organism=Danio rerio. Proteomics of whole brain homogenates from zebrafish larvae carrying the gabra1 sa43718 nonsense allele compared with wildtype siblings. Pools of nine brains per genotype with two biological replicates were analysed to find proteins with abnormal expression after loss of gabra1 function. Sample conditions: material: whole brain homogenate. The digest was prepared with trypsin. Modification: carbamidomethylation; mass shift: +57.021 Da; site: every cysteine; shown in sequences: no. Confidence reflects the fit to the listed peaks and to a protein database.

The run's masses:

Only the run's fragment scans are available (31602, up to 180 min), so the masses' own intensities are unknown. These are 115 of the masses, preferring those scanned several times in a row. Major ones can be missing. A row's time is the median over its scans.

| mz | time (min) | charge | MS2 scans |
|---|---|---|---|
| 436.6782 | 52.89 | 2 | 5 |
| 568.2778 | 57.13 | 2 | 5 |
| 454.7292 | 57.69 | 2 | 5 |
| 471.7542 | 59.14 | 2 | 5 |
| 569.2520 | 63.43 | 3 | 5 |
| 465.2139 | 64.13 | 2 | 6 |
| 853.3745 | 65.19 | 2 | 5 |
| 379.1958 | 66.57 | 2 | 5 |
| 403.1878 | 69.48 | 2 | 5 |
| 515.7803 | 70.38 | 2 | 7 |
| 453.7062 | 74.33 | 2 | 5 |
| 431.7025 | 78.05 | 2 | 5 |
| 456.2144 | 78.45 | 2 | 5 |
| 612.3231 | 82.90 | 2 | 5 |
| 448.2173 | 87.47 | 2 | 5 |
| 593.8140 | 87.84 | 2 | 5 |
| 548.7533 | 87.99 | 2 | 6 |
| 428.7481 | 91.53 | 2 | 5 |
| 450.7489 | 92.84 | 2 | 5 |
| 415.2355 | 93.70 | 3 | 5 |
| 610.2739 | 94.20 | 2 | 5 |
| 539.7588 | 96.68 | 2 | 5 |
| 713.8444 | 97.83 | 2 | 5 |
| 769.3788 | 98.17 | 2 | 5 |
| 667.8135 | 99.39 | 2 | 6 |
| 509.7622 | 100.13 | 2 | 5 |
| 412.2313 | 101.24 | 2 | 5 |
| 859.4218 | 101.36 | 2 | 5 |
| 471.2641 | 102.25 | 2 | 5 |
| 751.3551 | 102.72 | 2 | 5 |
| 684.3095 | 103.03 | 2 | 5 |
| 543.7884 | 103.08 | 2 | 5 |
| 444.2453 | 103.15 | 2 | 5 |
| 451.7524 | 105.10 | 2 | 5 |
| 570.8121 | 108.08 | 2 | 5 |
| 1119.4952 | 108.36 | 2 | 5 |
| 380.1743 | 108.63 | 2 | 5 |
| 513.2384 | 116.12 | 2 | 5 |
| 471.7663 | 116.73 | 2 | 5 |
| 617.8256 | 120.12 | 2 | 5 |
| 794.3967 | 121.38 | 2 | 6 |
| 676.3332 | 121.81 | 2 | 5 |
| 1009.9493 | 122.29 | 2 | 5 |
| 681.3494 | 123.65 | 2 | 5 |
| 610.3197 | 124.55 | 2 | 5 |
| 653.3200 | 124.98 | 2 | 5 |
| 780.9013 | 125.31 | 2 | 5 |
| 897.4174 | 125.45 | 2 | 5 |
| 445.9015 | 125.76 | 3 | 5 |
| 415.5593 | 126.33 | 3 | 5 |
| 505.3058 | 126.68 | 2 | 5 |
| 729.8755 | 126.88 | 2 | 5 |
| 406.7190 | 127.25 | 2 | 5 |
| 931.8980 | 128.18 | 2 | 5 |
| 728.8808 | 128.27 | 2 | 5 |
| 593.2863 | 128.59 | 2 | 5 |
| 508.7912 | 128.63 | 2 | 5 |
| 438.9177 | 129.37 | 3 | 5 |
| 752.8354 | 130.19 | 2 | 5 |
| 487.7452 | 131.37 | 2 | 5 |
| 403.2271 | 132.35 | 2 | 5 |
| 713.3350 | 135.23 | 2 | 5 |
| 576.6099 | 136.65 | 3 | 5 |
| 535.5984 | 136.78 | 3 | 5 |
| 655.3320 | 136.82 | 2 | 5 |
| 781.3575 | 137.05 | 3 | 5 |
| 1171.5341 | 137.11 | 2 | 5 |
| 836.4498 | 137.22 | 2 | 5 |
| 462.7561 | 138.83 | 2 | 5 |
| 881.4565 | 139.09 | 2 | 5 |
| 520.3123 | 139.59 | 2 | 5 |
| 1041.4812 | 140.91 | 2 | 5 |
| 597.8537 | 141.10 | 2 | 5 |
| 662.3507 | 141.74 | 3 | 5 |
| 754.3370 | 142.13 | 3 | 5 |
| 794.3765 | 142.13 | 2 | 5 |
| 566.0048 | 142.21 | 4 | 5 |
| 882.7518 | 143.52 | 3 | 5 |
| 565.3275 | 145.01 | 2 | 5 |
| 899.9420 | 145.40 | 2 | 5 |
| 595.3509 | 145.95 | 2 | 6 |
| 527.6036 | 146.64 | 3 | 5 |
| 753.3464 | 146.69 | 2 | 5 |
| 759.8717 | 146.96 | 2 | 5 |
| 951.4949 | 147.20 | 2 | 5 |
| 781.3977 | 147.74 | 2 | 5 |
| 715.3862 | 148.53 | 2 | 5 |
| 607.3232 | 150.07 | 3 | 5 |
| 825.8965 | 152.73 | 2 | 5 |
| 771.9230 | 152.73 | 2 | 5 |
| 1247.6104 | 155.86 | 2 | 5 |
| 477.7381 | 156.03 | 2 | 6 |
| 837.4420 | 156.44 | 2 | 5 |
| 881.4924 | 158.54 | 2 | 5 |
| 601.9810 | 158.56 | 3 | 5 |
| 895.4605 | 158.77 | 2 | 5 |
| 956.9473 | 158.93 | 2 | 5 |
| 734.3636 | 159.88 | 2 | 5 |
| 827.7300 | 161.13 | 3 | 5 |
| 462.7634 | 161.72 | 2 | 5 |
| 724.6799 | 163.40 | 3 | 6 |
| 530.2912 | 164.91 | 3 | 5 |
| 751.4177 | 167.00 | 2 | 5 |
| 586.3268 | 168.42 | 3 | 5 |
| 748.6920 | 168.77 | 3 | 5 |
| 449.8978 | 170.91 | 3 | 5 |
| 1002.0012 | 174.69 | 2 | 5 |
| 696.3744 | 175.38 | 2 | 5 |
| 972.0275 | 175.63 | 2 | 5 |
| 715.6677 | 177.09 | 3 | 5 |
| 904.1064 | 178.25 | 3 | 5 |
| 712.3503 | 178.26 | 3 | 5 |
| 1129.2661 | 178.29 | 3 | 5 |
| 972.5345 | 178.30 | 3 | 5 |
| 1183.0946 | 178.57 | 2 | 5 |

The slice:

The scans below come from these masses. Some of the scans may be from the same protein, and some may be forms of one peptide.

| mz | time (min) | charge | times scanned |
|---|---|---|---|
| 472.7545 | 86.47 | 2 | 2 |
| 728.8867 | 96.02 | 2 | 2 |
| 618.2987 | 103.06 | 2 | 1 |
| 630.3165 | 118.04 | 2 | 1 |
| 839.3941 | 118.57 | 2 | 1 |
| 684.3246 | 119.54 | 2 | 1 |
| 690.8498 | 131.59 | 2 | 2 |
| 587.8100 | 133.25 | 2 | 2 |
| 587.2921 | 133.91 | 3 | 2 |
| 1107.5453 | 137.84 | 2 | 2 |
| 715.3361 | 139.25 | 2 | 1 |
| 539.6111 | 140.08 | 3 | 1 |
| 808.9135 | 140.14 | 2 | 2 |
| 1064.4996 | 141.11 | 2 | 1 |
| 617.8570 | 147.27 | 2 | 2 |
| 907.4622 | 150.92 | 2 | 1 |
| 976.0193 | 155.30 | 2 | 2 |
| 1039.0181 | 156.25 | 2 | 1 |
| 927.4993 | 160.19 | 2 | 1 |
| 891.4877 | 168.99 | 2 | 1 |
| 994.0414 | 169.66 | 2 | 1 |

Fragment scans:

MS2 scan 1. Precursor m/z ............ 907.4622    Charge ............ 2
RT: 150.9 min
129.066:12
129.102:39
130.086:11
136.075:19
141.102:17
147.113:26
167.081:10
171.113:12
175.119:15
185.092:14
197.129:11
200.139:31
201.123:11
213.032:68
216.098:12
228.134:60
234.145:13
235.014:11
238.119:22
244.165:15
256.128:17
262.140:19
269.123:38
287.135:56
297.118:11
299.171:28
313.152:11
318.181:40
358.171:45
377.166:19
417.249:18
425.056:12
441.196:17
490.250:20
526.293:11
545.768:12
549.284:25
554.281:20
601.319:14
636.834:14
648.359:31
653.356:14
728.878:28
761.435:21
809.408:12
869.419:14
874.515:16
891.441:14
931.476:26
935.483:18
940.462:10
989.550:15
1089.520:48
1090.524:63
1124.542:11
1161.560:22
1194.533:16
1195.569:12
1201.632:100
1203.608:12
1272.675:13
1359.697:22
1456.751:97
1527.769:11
Rank 1: ASQAPSAPDDLIVTDVSK
Confidence: 0.99
Could also be: none in contention
From: Titin isoform X1 (ttn.2, A0AC58GHF7)
Annotated peaks: 147.113 y1; 234.145 y2; 549.284 y5; 648.359 y6; 761.435 y7; 874.515 y8; 989.550 y9; 1201.632 y11; 601.319 y11^2; 1272.675 y12; 636.834 y12^2; 1359.697 y13; 1456.751 y14; 728.878 y14^2; 287.135 b3; 358.171 b4; 129.102 y1-18; 130.086 y1-17; 269.123 b3-18; 238.119 int(APS-18); 256.128 int(APS); 441.196 int(PDDL); 554.281 int(PDDLI)

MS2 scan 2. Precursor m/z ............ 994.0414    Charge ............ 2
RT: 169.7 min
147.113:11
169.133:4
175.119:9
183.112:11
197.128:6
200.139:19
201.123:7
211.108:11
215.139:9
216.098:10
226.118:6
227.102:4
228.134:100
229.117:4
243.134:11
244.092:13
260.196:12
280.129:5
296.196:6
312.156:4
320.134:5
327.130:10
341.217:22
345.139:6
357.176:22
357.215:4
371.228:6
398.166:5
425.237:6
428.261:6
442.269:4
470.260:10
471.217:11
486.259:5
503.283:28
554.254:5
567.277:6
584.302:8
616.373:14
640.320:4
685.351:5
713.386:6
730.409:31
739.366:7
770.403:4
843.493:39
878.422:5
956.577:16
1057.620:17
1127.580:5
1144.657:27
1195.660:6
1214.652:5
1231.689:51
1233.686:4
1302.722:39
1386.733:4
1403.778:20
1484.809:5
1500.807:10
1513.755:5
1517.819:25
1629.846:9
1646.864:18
Rank 1: INIENTASSTILNINEIK
Confidence: 0.99
Could also be: none in contention
From: Titin isoform X1 (ttn.2, A0AC58GHF7)
Annotated peaks: 147.113 y1; 260.196 y2; 503.283 y4; 616.373 y5; 730.409 y6; 843.493 y7; 956.577 y8; 1057.620 y9; 1144.657 y10; 1231.689 y11; 1302.722 y12; 1403.778 y13; 1517.819 y14; 1646.864 y15; 228.134 b2; 341.217 b3; 470.260 b4; 584.302 b5; 685.351 b6; 1484.809 b14; 371.228 y3-18; 486.259 y4-17; 713.386 y6-17; 1214.652 y11-17; 1386.733 y13-17; 1500.807 y14-17; 1629.846 y15-17; 211.108 b2-17; 567.277 b5-17; 739.366 b7-17; 200.139 a2; 442.269 a4; 197.128 int(TI-18); 215.139 int(TI); 216.098 int(NT); 243.134 int(IE); 244.092 int(EN); 327.130 int(ENT-18); 345.139 int(ENT); 357.176 int(NIE); 471.217 int(NIEN)

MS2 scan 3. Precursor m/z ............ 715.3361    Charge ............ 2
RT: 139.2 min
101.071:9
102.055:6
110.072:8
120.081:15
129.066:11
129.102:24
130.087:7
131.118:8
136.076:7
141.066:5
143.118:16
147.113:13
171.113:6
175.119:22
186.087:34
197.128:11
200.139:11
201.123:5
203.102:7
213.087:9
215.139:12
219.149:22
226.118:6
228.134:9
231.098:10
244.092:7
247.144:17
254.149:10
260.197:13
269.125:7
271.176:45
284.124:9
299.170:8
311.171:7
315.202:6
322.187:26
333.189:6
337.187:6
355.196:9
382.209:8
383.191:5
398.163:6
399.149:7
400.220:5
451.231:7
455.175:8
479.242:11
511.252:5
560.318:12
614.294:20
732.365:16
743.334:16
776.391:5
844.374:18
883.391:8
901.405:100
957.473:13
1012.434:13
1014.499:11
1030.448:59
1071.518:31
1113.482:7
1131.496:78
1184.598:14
Rank 1: AGGLTEGTEYEFR
Confidence: 0.99
Could also be: none in contention
From: Titin isoform X1 (ttn.2, A0AC58GHF7)
Annotated peaks: 175.119 y1; 322.187 y2; 451.231 y3; 614.294 y4; 743.334 y5; 901.405 y7; 1030.448 y8; 1131.496 y9; 129.066 b2; 186.087 b3; 299.170 b4; 400.220 b5; 883.391 y7-18; 1012.434 y8-18; 1113.482 y9-18; 382.209 b5-18; 511.252 b6-18; 101.071 a2; 271.176 a4; 143.118 int(GL-28); 171.113 int(GL); 197.128 int(LT-18); 203.102 int(TE-28); 213.087 int(TE-18); 215.139 int(LT); 228.134 int(GGL); 231.098 int(TE); 102.055 imm E; 120.081 imm F; 136.076 imm Y
Likely also present: FVIGGPQGDAGVTGR/2 at m/z 715.87, with 247.144 b2; 333.189 y3; 560.318 y6; 732.365 y8; 957.473 y10; 1014.499 y11; 1071.518 y12; 1184.598 y13

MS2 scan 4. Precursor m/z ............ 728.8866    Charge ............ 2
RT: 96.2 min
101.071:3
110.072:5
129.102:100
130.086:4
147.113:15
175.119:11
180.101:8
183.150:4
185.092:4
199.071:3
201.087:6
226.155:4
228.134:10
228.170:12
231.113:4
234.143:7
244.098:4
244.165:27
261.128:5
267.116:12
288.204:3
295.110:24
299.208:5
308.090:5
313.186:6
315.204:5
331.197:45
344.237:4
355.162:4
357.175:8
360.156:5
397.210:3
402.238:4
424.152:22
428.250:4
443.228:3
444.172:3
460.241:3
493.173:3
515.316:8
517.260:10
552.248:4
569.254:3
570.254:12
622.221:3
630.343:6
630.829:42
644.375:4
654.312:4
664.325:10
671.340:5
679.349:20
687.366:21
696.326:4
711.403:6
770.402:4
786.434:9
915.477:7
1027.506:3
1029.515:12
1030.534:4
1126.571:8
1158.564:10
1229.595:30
Rank 1: VKAENEVGLGEPSK
Confidence: 0.99
Could also be: none in contention
From: Titin isoform X1 (ttn.2, A0AC58GHF7)
Annotated peaks: 147.113 y1; 234.143 y2; 331.197 y3; 460.241 y4; 517.260 y5; 630.343 y6; 687.366 y7; 786.434 y8; 915.477 y9; 1029.515 y10; 1158.564 y11; 1229.595 y12; 679.349 y13^2; 228.170 b2; 299.208 b3; 428.250 b4; 671.340 b6; 770.402 b7; 1126.571 b11; 129.102 y1-18; 130.086 y1-17; 313.186 y3-18; 654.312 b6-17; 228.134 int(GLG); 357.175 int(GLGE); 397.210 int(LGEP); 444.172 int(AENE)

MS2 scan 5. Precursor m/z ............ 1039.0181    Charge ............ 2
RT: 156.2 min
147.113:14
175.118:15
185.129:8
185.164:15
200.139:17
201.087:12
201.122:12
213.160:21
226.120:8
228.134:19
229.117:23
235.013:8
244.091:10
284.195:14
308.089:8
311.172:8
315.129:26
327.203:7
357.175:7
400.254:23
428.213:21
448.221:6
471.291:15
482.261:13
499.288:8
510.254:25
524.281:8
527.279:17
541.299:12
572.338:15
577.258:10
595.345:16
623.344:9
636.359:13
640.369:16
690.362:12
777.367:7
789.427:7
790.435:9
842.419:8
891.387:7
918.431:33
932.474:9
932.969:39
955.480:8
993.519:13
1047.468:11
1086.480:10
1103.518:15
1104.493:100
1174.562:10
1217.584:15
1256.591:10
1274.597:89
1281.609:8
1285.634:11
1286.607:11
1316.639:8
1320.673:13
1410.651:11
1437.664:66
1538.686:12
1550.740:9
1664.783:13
Rank 1: VLAENIYGIGEGCETAGPVK
Confidence: 0.99
Could also be: none in contention
From: Titin isoform X1 (ttn.2, A0AC58GHF7)
Annotated peaks: 147.113 y1; 400.254 y4; 471.291 y5; 572.338 y6; 918.431 y9; 1047.468 y10; 1104.493 y11; 1217.584 y12; 1274.597 y13; 1437.664 y14; 1550.740 y15; 1664.783 y16; 213.160 b2; 284.195 b3; 527.279 b5; 640.369 b6; 1086.480 y11-18; 1256.591 y13-18; 510.254 b5-17; 623.344 b6-17; 185.164 a2; 499.288 a5; 185.129 int(LA); 200.139 int(NI-28); 201.087 int(AE); 226.120 int(AGP); 228.134 int(NI); 244.091 int(EN); 315.129 int(AEN); 357.175 int(ENI); 428.213 int(LAEN)

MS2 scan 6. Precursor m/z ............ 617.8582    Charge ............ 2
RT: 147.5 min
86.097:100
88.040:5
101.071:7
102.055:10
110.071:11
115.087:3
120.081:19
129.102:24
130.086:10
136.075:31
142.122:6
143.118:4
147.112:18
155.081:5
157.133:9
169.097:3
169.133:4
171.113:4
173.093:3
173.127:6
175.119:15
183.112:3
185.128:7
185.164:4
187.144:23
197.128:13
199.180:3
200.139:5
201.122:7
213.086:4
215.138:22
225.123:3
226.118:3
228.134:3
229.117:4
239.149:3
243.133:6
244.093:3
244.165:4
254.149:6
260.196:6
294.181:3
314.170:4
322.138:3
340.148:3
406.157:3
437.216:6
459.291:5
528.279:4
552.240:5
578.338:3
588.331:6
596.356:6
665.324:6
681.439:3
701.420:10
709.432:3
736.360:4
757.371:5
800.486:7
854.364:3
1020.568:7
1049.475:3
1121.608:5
Rank 1: ITGYVIEAQLK
Confidence: 0.99
Could also be: none in contention
From: Titin isoform X1 (ttn.2, A0AC58GHF7)
Annotated peaks: 147.112 y1; 260.196 y2; 459.291 y4; 588.331 y5; 701.420 y6; 800.486 y7; 1020.568 y9; 1121.608 y10; 215.138 b2; 129.102 y1-18; 130.086 y1-17; 197.128 b2-18; 254.149 b3-18; 187.144 a2; 244.165 a3; 225.123 int(IE-18); 243.133 int(IE); 314.170 int(IEA); 322.138 int(TGY); 86.097 imm L/I; 101.071 imm Q; 102.055 imm E; 136.075 imm Y

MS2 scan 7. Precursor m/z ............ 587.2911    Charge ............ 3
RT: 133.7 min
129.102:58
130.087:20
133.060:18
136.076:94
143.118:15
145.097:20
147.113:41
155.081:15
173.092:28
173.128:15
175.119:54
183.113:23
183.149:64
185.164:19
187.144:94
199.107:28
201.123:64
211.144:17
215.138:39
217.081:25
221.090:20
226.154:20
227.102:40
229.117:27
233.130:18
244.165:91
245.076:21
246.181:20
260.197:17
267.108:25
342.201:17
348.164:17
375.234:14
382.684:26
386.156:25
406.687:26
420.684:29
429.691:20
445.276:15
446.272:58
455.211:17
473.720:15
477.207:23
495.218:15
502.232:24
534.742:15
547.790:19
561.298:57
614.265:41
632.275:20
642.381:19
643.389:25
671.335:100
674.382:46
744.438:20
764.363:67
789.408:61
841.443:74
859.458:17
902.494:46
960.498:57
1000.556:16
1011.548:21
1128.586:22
Rank 1: EVHEHPEIDLDASLR
Confidence: 0.99
Could also be: none in contention
From: Titin isoform X1 (ttn.2, A0AC58GHF7)
Annotated peaks: 175.119 y1; 375.234 y3; 446.272 y4; 561.298 y5; 674.382 y6; 789.408 y7; 902.494 y8; 1128.586 y10; 229.117 b2; 495.218 b4; 632.275 b5; 429.691 b7^2; 348.164 b3-18; 477.207 b4-18; 614.265 b5-18; 420.684 b7-18^2; 534.742 b9-18^2; 201.123 a2; 342.201 int(IDL); 455.211 int(PEID)

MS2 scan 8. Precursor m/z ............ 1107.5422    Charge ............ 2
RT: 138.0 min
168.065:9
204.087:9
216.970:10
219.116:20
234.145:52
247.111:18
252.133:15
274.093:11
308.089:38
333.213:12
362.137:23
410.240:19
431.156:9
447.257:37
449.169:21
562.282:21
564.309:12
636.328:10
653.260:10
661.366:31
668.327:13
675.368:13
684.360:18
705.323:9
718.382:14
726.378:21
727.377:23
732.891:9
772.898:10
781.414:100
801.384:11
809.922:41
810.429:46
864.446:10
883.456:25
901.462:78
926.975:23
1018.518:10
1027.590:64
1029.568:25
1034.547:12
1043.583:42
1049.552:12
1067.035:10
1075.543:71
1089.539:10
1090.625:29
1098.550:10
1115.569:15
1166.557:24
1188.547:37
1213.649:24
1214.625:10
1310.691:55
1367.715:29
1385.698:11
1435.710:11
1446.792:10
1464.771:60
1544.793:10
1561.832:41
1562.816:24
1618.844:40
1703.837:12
Rank 1: M(ox)VDSFGPPGPPSKPEIDNVSK
Confidence: 0.99
Could also be: none in contention
From: Titin isoform X1 (ttn.2, A0AC58GHF7)
Annotated peaks: 234.145 y2; 333.213 y3; 447.257 y4; 562.282 y5; 675.368 y6; 901.462 y8; 1029.568 y9; 1213.649 y11; 1310.691 y12; 1367.715 y13; 684.360 y13^2; 1464.771 y14; 732.891 y14^2; 1561.832 y15; 781.414 y15^2; 1618.844 y16; 809.922 y16^2; 883.456 y17^2; 926.975 y18^2; 247.111 b2; 362.137 b3; 449.169 b4; 653.260 b6; 1544.793 y15-17; 772.898 y15-17^2; 431.156 b4-18; 1703.837 b17-64; 219.116 a2; 1075.543 precursor-64^2; 252.133 int(GPP); 410.240 int(PPSK); 564.309 int(PGPPSK); 668.327 int(PEIDNV); 810.429 y16^2 13C

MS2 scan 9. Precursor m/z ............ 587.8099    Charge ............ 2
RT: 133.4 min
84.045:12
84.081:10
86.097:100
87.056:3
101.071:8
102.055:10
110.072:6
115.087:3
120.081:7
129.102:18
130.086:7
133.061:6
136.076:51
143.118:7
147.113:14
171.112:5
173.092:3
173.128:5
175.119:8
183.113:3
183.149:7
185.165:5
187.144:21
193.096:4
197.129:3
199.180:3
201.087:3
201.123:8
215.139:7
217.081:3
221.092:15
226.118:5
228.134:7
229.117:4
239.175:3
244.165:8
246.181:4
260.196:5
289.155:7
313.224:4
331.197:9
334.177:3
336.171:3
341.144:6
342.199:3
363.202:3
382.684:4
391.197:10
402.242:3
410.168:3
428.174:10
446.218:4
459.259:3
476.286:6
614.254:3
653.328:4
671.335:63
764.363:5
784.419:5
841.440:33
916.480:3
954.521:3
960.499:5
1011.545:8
Rank 1: YGIGLPQDSPK
Confidence: 0.99
Could also be: none in contention
From: Titin isoform X1 (ttn.2, A0AC58GHF7)
Annotated peaks: 147.113 y1; 244.165 y2; 331.197 y3; 671.335 y6; 336.171 y6^2; 784.419 y7; 841.440 y8; 954.521 y9; 1011.545 y10; 221.092 b2; 334.177 b3; 391.197 b4; 129.102 y1-18; 130.086 y1-17; 653.328 y6-18; 193.096 a2; 363.202 a4; 143.118 int(GI-28); 171.112 int(GI); 226.118 int(PQ); 228.134 int(GIG); 341.144 int(PQD); 428.174 int(PQDS); 84.045 imm Q-17; 84.081 imm K-17; 86.097 imm L/I; 101.071 imm Q; 136.076 imm Y

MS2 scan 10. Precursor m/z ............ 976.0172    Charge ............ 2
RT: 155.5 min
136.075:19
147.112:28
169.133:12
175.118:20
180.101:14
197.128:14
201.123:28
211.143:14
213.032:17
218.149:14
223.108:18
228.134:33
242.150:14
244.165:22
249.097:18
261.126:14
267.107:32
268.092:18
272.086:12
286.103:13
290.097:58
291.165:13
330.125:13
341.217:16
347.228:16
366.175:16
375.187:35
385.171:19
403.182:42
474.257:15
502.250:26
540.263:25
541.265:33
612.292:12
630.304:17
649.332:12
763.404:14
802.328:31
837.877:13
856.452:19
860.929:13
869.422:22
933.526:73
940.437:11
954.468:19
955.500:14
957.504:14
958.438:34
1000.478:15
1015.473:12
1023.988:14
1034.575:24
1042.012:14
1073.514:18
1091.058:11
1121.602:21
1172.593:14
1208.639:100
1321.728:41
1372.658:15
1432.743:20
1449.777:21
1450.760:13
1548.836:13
Rank 1: SSDIVQISSTPTSSTLSIK
Confidence: 0.99
Could also be: none in contention
From: Titin isoform X1 (ttn.2, A0AC58GHF7)
Annotated peaks: 147.112 y1; 347.228 y3; 933.526 y9; 1034.575 y10; 1121.602 y11; 1208.639 y12; 1321.728 y13; 1449.777 y14; 1548.836 y15; 290.097 b3; 403.182 b4; 502.250 b5; 630.304 b6; 1432.743 y14-17; 272.086 b3-18; 385.171 b4-18; 612.292 b6-18; 1000.478 b10-18; 1372.658 b14-18; 375.187 a4; 474.257 a5; 201.123 int(IS); 228.134 int(VQ); 242.150 int(QI); 341.217 int(IVQ)

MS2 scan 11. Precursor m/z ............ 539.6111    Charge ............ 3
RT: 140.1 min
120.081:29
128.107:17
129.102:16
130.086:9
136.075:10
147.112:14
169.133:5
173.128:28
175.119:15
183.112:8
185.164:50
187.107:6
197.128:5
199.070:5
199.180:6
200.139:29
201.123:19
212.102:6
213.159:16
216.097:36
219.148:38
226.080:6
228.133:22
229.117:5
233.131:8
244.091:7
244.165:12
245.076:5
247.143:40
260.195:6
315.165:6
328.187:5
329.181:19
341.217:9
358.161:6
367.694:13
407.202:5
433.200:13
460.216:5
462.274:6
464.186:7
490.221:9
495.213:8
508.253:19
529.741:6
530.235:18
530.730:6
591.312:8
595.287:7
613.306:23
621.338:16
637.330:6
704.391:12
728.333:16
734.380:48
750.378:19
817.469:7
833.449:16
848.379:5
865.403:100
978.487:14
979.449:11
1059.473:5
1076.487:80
Rank 1: VTNLIPNHDYQFR
Confidence: 0.99
Could also be: none in contention
From: Titin isoform X1 (ttn.2, A0AC58GHF7)
Annotated peaks: 175.119 y1; 613.306 y4; 728.333 y5; 433.200 y6^2; 490.221 y7^2; 1076.487 y8; 595.287 y9^2; 201.123 b2; 315.165 b3; 529.741 y8-18^2; 530.235 y8-17^2; 750.378 y12-18^2; 183.112 b2-18; 173.128 a2; 200.139 int(NL-28); 212.102 int(PN); 216.097 int(TN); 228.133 int(NL); 329.181 int(TNL); 341.217 int(NLI); 464.186 int(PNHD); 120.081 imm F; 136.075 imm Y

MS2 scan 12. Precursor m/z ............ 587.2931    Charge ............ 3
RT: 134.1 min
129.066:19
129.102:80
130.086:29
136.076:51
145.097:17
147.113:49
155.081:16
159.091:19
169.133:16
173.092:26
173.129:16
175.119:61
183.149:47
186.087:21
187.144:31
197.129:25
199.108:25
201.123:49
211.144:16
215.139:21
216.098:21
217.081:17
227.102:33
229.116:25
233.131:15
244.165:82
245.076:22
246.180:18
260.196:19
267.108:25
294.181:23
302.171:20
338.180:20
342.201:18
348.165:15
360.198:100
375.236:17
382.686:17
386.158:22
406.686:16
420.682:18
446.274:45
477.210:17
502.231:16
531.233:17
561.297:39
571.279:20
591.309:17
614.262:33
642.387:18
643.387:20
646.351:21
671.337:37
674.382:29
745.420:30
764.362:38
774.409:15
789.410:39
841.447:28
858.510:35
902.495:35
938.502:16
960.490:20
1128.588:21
Same precursor as scan 7 and at about the same time. The peaks in common include scan 7's y1, y3, y4, y5, y6, y7, y8 and y10.
Rank 1: EVHEHPEIDLDASLR
Confidence: 0.99
Could also be: none in contention
From: Titin isoform X1 (ttn.2, A0AC58GHF7)
Annotated peaks: 175.119 y1; 375.236 y3; 446.274 y4; 561.297 y5; 674.382 y6; 789.410 y7; 902.495 y8; 1128.588 y10; 229.116 b2; 348.165 b3-18; 477.210 b4-18; 614.262 b5-18; 420.682 b7-18^2; 201.123 a2; 338.180 a3; 342.201 int(IDL)

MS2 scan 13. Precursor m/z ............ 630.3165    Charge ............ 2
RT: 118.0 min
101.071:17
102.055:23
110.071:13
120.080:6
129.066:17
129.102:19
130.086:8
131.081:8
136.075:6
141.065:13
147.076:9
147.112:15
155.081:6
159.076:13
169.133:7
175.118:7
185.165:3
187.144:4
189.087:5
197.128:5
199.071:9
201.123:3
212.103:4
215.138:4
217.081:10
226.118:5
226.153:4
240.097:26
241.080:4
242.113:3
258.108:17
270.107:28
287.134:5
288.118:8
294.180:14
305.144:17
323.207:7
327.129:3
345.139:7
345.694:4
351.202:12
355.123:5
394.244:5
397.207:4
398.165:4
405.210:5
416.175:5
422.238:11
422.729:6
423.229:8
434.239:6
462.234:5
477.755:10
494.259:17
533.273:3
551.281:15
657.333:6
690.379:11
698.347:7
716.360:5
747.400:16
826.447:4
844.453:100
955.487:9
Rank 1: ASEQPGPVAEFK
Confidence: 0.99
Could also be: none in contention
From: Titin isoform X1 (ttn.2, A0AC58GHF7)
Annotated peaks: 147.112 y1; 294.180 y2; 494.259 y4; 690.379 y6; 345.694 y6^2; 747.400 y7; 844.453 y8; 422.729 y8^2; 551.281 y10^2; 159.076 b2; 288.118 b3; 416.175 b4; 129.102 y1-18; 130.086 y1-17; 405.210 y3-18; 826.447 y8-18; 955.487 y9-17; 477.755 y9-18^2; 141.065 b2-18; 270.107 b3-18; 398.165 b4-18; 131.081 a2; 155.081 int(PG); 169.133 int(PV-28); 189.087 int(SE-28); 197.128 int(PV); 199.071 int(SE-18); 217.081 int(SE); 226.118 int(QP); 240.097 int(EQ-18); 258.108 int(EQ); 327.129 int(SEQ-18); 345.139 int(SEQ); 351.202 int(PGPV); 397.207 int(PVAE); 422.238 int(PGPVA); 101.071 imm Q; 102.055 imm E; 120.080 imm F

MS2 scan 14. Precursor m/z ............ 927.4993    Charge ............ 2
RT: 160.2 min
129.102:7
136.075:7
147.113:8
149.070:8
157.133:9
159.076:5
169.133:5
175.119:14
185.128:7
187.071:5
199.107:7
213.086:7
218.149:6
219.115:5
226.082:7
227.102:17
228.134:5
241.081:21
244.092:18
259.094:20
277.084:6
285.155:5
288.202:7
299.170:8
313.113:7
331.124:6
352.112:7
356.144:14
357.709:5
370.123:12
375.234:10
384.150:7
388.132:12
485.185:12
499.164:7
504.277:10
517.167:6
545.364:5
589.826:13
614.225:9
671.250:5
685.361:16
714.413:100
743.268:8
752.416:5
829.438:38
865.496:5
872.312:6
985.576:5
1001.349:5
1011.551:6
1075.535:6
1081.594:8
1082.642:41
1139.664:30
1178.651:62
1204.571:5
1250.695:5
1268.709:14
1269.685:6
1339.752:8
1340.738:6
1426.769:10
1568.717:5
Rank 1: AINESAEGPPTELTILAK
Confidence: 0.99
Could also be: none in contention
From: Titin isoform X1 (ttn.2, A0AC58GHF7)
Annotated peaks: 147.113 y1; 218.149 y2; 545.364 y5; 1082.642 y10; 1139.664 y11; 1268.709 y12; 1339.752 y13; 1426.769 y14; 185.128 b2; 299.170 b3; 129.102 y1-18; 1250.695 y12-18; 157.133 a2; 313.113 int(NES-18); 331.124 int(NES)

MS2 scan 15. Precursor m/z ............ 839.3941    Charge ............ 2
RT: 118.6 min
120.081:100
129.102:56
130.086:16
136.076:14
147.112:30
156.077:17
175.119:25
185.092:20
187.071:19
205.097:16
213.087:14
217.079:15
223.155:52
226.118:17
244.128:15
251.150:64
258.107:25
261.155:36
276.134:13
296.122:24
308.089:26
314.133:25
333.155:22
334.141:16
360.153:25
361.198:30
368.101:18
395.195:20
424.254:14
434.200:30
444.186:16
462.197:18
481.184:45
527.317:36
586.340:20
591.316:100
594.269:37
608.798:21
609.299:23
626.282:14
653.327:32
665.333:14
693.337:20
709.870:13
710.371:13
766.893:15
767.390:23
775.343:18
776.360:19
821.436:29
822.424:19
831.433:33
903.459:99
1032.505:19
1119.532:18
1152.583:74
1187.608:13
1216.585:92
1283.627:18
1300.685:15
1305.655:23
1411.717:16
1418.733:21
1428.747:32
Rank 1: AGFGEPSEPSQPVM(ox)TK
Confidence: 0.99
Could also be: none in contention
From: Titin isoform X1 (ttn.2, A0AC58GHF7)
Annotated peaks: 147.112 y1; 395.195 y3; 591.316 y5; 903.459 y8; 1032.505 y9; 1119.532 y10; 1216.585 y11; 608.798 y11^2; 276.134 b3; 333.155 b4; 462.197 b5; 129.102 y1-18; 130.086 y1-17; 527.317 y5-64; 1152.583 y11-64; 444.186 b5-18; 434.200 a5; 296.122 int(EPS-18); 314.133 int(EPS); 334.141 int(FGE); 120.081 imm F; 609.299 y11^2 13C
Likely also present: HLQLAVRNDEELNK/2 at m/z 839.95, with 251.150 b2; 261.155 y2; 1300.685 y11; 1305.655 b11; 1418.733 b12; 1428.747 y12

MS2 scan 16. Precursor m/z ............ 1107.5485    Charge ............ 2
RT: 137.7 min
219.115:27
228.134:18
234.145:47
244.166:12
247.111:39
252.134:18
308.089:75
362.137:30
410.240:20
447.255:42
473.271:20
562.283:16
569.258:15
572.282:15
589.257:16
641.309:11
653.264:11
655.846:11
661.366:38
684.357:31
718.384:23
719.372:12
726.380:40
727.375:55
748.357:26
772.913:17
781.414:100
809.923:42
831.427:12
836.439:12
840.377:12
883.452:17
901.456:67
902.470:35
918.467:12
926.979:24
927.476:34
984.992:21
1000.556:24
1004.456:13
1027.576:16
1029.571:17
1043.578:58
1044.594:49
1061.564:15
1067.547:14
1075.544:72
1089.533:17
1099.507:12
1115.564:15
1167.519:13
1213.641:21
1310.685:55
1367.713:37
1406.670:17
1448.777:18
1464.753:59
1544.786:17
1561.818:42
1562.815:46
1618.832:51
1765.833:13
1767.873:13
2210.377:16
The same precursor as scan 8 and at about the same time. Recurring here: scan 8's y13^2, y14, y15, y15^2, y16, y16^2, y17^2 and y18^2.
Rank 1: M(ox)VDSFGPPGPPSKPEIDNVSK
Confidence: 0.90
Could also be: none in contention
From: Titin isoform X1 (ttn.2, A0AC58GHF7)
Annotated peaks: 234.145 y2; 447.255 y4; 562.283 y5; 901.456 y8; 1029.571 y9; 1213.641 y11; 1310.685 y12; 655.846 y12^2; 1367.713 y13; 684.357 y13^2; 1464.753 y14; 1561.818 y15; 781.414 y15^2; 1618.832 y16; 809.923 y16^2; 883.452 y17^2; 926.979 y18^2; 247.111 b2; 362.137 b3; 653.264 b6; 1544.786 y15-17; 772.913 y15-17^2; 918.467 y18-17^2; 589.257 b6-64; 1167.519 b12-18; 219.115 a2; 1075.544 precursor-64^2; 252.134 int(GPP); 410.240 int(PPSK); 569.258 int(PEIDN); 927.476 y18^2 13C; 1562.815 y15 13C

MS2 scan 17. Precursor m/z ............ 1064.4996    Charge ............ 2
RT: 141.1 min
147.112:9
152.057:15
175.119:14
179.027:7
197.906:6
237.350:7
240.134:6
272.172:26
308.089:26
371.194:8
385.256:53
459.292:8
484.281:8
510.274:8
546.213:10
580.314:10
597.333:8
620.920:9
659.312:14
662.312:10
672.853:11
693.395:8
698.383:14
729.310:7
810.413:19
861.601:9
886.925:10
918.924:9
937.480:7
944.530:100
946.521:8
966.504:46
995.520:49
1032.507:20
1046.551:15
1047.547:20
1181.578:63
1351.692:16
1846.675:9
Rank 1: VSAENEM(ox)GIGEPAETPDPIR
Confidence: 0.90
Could also be: none in contention
From: Titin isoform X1 (ttn.2, A0AC58GHF7)
Annotated peaks: 175.119 y1; 385.256 y3; 597.333 y5; 698.383 y6; 995.520 y9; 1181.578 y11; 1351.692 y13; 580.314 y5-17; 240.134 b3-18

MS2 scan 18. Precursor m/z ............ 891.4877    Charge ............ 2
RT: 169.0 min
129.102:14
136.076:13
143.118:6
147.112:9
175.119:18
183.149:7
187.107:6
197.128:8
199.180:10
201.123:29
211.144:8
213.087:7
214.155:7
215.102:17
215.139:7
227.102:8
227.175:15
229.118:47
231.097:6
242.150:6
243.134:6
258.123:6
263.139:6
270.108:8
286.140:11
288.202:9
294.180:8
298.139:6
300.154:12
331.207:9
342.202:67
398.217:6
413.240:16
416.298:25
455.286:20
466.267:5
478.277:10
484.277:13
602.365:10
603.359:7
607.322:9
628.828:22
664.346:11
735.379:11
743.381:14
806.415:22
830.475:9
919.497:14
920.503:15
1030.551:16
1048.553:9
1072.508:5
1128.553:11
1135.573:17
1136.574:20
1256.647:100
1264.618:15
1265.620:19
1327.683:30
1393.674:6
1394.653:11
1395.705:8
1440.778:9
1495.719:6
Rank 1: DILLAPEAELDADLRK
Confidence: 0.99
Could also be: none in contention
From: Titin isoform X1 (ttn.2, A0AC58GHF7)
Annotated peaks: 147.112 y1; 416.298 y3; 602.365 y5; 830.475 y7; 1030.551 y9; 1256.647 y11; 628.828 y11^2; 1327.683 y12; 664.346 y12^2; 1440.778 y13; 229.118 b2; 342.202 b3; 455.286 b4; 129.102 y1-18; 201.123 a2; 199.180 int(IL-28); 215.139 int(EL-28); 227.102 int(PE); 227.175 int(IL); 243.134 int(EL); 298.139 int(APE); 300.154 int(LDA)
Likely also present: VDATEESELAQEFGVR/2 at m/z 890.42, with 175.119 y1; 215.102 b2; 286.140 b3; 331.207 y3; 478.277 y4; 607.322 y5; 735.379 y6; 806.415 y7; 919.497 y8; 1135.573 y10; 1264.618 y11

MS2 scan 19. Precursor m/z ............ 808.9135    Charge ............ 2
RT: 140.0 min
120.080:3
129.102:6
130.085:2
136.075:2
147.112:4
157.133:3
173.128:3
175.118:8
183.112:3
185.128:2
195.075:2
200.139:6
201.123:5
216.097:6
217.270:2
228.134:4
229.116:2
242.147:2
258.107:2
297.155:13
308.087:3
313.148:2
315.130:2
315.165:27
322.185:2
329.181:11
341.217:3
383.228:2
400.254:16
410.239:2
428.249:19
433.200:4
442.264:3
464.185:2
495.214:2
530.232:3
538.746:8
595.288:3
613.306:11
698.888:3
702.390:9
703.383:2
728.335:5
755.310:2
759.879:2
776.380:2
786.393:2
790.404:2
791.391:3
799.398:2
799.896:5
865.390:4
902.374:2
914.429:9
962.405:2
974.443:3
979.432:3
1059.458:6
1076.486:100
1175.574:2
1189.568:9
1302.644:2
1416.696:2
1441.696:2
The same neutral mass as scan 11, at another charge and at about the same time. The peaks in common include scan 11's b2, b3, y1, y4, y5, y6^2, y8 and y9^2.
Rank 1: VTNLIPNHDYQFR
Confidence: 0.99
Could also be: none in contention
From: Titin isoform X1 (ttn.2, A0AC58GHF7)
Annotated peaks: 175.118 y1; 322.185 y2; 613.306 y4; 728.335 y5; 865.390 y6; 433.200 y6^2; 979.432 y7; 1076.486 y8; 538.746 y8^2; 1189.568 y9; 595.288 y9^2; 1302.644 y10; 1416.696 y11; 201.123 b2; 315.165 b3; 428.249 b4; 962.405 y7-17; 1059.458 y8-17; 530.232 y8-17^2; 183.112 b2-18; 297.155 b3-18; 410.239 b4-18; 173.128 a2; 400.254 a4; 799.896 precursor-18^2; 200.139 int(NL-28); 216.097 int(TN); 228.134 int(NL); 329.181 int(TNL); 341.217 int(NLI); 442.264 int(TNLI); 464.185 int(PNHD); 755.310 int(PNHDYQ); 120.080 imm F; 136.075 imm Y

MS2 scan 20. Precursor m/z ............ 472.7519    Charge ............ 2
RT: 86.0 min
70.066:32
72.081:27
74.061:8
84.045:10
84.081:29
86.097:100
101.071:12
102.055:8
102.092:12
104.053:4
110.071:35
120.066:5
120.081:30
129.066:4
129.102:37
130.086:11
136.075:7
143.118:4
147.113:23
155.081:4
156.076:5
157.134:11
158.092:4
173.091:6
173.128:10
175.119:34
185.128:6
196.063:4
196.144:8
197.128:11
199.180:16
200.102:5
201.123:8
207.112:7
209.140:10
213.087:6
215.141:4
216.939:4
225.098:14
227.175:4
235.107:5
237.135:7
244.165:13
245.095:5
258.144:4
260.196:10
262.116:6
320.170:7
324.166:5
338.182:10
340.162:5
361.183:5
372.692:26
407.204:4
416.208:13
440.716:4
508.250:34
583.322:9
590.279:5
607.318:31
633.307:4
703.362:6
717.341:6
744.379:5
Rank 1: ISHVFADR
Confidence: 0.99
Could also be: none in contention
From: Titin isoform X1 (ttn.2, A0AC58GHF7)
Annotated peaks: 175.119 y1; 361.183 y3; 508.250 y4; 607.318 y5; 744.379 y6; 372.692 y6^2; 416.208 y7^2; 201.123 b2; 338.182 b3; 158.092 y1-17; 407.204 y7-18^2; 320.170 b3-18; 173.128 a2; 209.140 int(HV-28); 225.098 int(SH); 237.135 int(HV); 324.166 int(SHV); 72.081 imm V; 86.097 imm L/I; 110.071 imm H; 120.081 imm F

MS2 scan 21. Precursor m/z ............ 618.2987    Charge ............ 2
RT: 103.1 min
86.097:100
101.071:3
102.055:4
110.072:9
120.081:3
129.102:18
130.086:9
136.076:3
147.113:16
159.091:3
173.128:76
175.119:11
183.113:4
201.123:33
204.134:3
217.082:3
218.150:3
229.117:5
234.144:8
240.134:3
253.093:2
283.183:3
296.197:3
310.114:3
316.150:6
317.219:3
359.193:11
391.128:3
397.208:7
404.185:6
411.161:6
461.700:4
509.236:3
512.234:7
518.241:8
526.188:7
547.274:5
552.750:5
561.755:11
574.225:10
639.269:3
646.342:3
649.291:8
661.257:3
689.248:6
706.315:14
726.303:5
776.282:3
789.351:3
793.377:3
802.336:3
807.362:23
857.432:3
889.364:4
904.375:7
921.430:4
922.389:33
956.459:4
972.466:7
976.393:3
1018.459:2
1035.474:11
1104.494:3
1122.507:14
Rank 1: ISIDTGHDYSK
Confidence: 0.99
Could also be: none in contention
From: Titin isoform X1 (ttn.2, A0AC58GHF7)
Annotated peaks: 147.113 y1; 234.144 y2; 397.208 y3; 512.234 y4; 649.291 y5; 706.315 y6; 807.362 y7; 404.185 y7^2; 922.389 y8; 461.700 y8^2; 1035.474 y9; 518.241 y9^2; 1122.507 y10; 561.755 y10^2; 201.123 b2; 129.102 y1-18; 130.086 y1-17; 789.351 y7-18; 904.375 y8-18; 509.236 y9-18^2; 1104.494 y10-18; 552.750 y10-18^2; 183.113 b2-18; 296.197 b3-18; 173.128 a2; 217.082 int(DT); 229.117 int(ID); 253.093 int(HD); 310.114 int(GHD); 411.161 int(DTGH); 86.097 imm L/I; 110.072 imm H; 136.076 imm Y
Likely also present: SLDGAM(ox)VSTPDK/2 at m/z 618.79, with 316.150 b3; 359.193 y3; 547.274 y5; 646.342 y6; 793.377 y7; 921.430 y9

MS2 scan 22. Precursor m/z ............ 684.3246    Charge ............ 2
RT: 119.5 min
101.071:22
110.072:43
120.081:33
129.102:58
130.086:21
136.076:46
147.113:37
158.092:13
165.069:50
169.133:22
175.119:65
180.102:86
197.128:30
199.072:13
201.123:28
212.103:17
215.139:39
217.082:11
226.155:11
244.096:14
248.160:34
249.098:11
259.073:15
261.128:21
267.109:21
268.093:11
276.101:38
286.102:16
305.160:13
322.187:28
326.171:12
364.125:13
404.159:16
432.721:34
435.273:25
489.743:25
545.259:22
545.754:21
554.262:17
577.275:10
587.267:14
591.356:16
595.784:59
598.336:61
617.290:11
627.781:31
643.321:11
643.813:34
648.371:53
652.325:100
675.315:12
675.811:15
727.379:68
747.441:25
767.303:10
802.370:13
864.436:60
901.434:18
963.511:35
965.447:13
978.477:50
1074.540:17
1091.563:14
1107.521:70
Rank 1: LM(ox)ENHEYLFR
Confidence: 0.99
Could also be: none in contention
From: Titin isoform X1 (ttn.2, A0AC58GHF7)
Annotated peaks: 175.119 y1; 322.187 y2; 435.273 y3; 598.336 y4; 727.379 y5; 864.436 y6; 432.721 y6^2; 978.477 y7; 489.743 y7^2; 1107.521 y8; 554.262 y8^2; 627.781 y9^2; 261.128 b2; 158.092 y1-17; 305.160 y2-17; 545.259 y8-18^2; 545.754 y8-17^2; 595.784 y9-64^2; 197.128 b2-64; 326.171 b3-64; 577.275 b5-64; 652.325 precursor-64^2; 675.315 precursor-18^2; 675.811 precursor-17^2; 249.098 int(HE-18); 267.109 int(HE); 110.072 imm H; 120.081 imm F; 136.076 imm Y
Likely also present: M(ox)QQSEVGPFVTK/2 at m/z 683.84, with 147.113 y1; 248.160 y2; 276.101 b2; 404.159 b3; 648.371 y6; 747.441 y7; 963.511 y9

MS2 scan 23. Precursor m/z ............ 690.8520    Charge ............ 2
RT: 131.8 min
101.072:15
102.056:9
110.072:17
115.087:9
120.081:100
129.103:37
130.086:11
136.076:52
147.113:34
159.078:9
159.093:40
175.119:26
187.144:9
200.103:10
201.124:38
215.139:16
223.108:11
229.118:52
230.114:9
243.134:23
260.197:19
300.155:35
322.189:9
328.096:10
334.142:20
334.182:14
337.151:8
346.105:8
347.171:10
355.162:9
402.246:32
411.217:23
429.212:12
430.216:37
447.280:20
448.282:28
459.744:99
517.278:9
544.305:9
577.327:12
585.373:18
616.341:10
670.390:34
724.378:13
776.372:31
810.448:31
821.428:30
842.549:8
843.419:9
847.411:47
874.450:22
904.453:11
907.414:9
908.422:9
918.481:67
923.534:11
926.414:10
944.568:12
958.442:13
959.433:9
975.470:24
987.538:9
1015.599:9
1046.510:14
Rank 1: DIAYPPGPPSNPR
Confidence: 0.99
Could also be: none in contention
From: Titin isoform X1 (ttn.2, A0AC58GHF7)
Annotated peaks: 175.119 y1; 334.182 y6^2; 724.378 y7; 821.428 y8; 411.217 y8^2; 918.481 y9; 459.744 y9^2; 229.118 b2; 300.155 b3; 201.124 a2; 429.212 int(AYPP); 136.076 imm Y
Likely also present: ADFAQACVDAGVR/2 at m/z 690.32, with 334.142 b3; 402.246 y4; 616.341 y6; 776.372 y7; 847.411 y8; 975.470 y9; 1046.510 y10

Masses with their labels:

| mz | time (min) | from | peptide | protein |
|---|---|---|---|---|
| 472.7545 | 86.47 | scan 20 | ISHVFADR | ttn.2 |
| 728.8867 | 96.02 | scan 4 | VKAENEVGLGEPSK | ttn.2 |
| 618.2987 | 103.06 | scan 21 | ISIDTGHDYSK | ttn.2 |
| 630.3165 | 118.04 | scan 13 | ASEQPGPVAEFK | ttn.2 |
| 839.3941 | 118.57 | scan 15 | AGFGEPSEPSQPVM(ox)TK | ttn.2 |
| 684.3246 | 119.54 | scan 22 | LM(ox)ENHEYLFR | ttn.2 |
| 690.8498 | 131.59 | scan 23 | DIAYPPGPPSNPR | ttn.2 |
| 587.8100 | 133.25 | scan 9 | YGIGLPQDSPK | ttn.2 |
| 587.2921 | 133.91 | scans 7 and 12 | EVHEHPEIDLDASLR | ttn.2 |
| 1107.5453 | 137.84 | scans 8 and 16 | M(ox)VDSFGPPGPPSKPEIDNVSK | ttn.2 |
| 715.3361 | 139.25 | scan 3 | AGGLTEGTEYEFR | ttn.2 |
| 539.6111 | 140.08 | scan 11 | VTNLIPNHDYQFR | ttn.2 |
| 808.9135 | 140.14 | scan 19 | VTNLIPNHDYQFR | ttn.2 |
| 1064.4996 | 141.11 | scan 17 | VSAENEM(ox)GIGEPAETPDPIR | ttn.2 |
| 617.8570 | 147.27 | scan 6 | ITGYVIEAQLK | ttn.2 |
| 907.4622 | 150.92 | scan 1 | ASQAPSAPDDLIVTDVSK | ttn.2 |
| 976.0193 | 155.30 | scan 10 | SSDIVQISSTPTSSTLSIK | ttn.2 |
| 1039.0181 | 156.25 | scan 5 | VLAENIYGIGEGCETAGPVK | ttn.2 |
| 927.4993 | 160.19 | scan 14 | AINESAEGPPTELTILAK | ttn.2 |
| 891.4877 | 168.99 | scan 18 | DILLAPEAELDADLRK | ttn.2 |
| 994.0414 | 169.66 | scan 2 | INIENTASSTILNINEIK | ttn.2 |

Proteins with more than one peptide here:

- Scans 1, 2, 3, 4, 5, 6, 7, 8, 9, 10, 11, 12, 13, 14, 15, 16, 17, 18, 19, 20, 21, 22 and 23: 20 peptides of Titin isoform X1 (ttn.2, A0AC58GHF7). These scans cover residues 16760-16769, 16943-16953, 17150-17176, 17297-17311, 17476-17486, 18094-18101, 18248-18260, 18385-18400, 18559-18590, 18656-18673, 19121-19139, 19264-19284, 19351-19379, 19640-19677, 19695-19705 and 19811-19828 of its 31820 residues.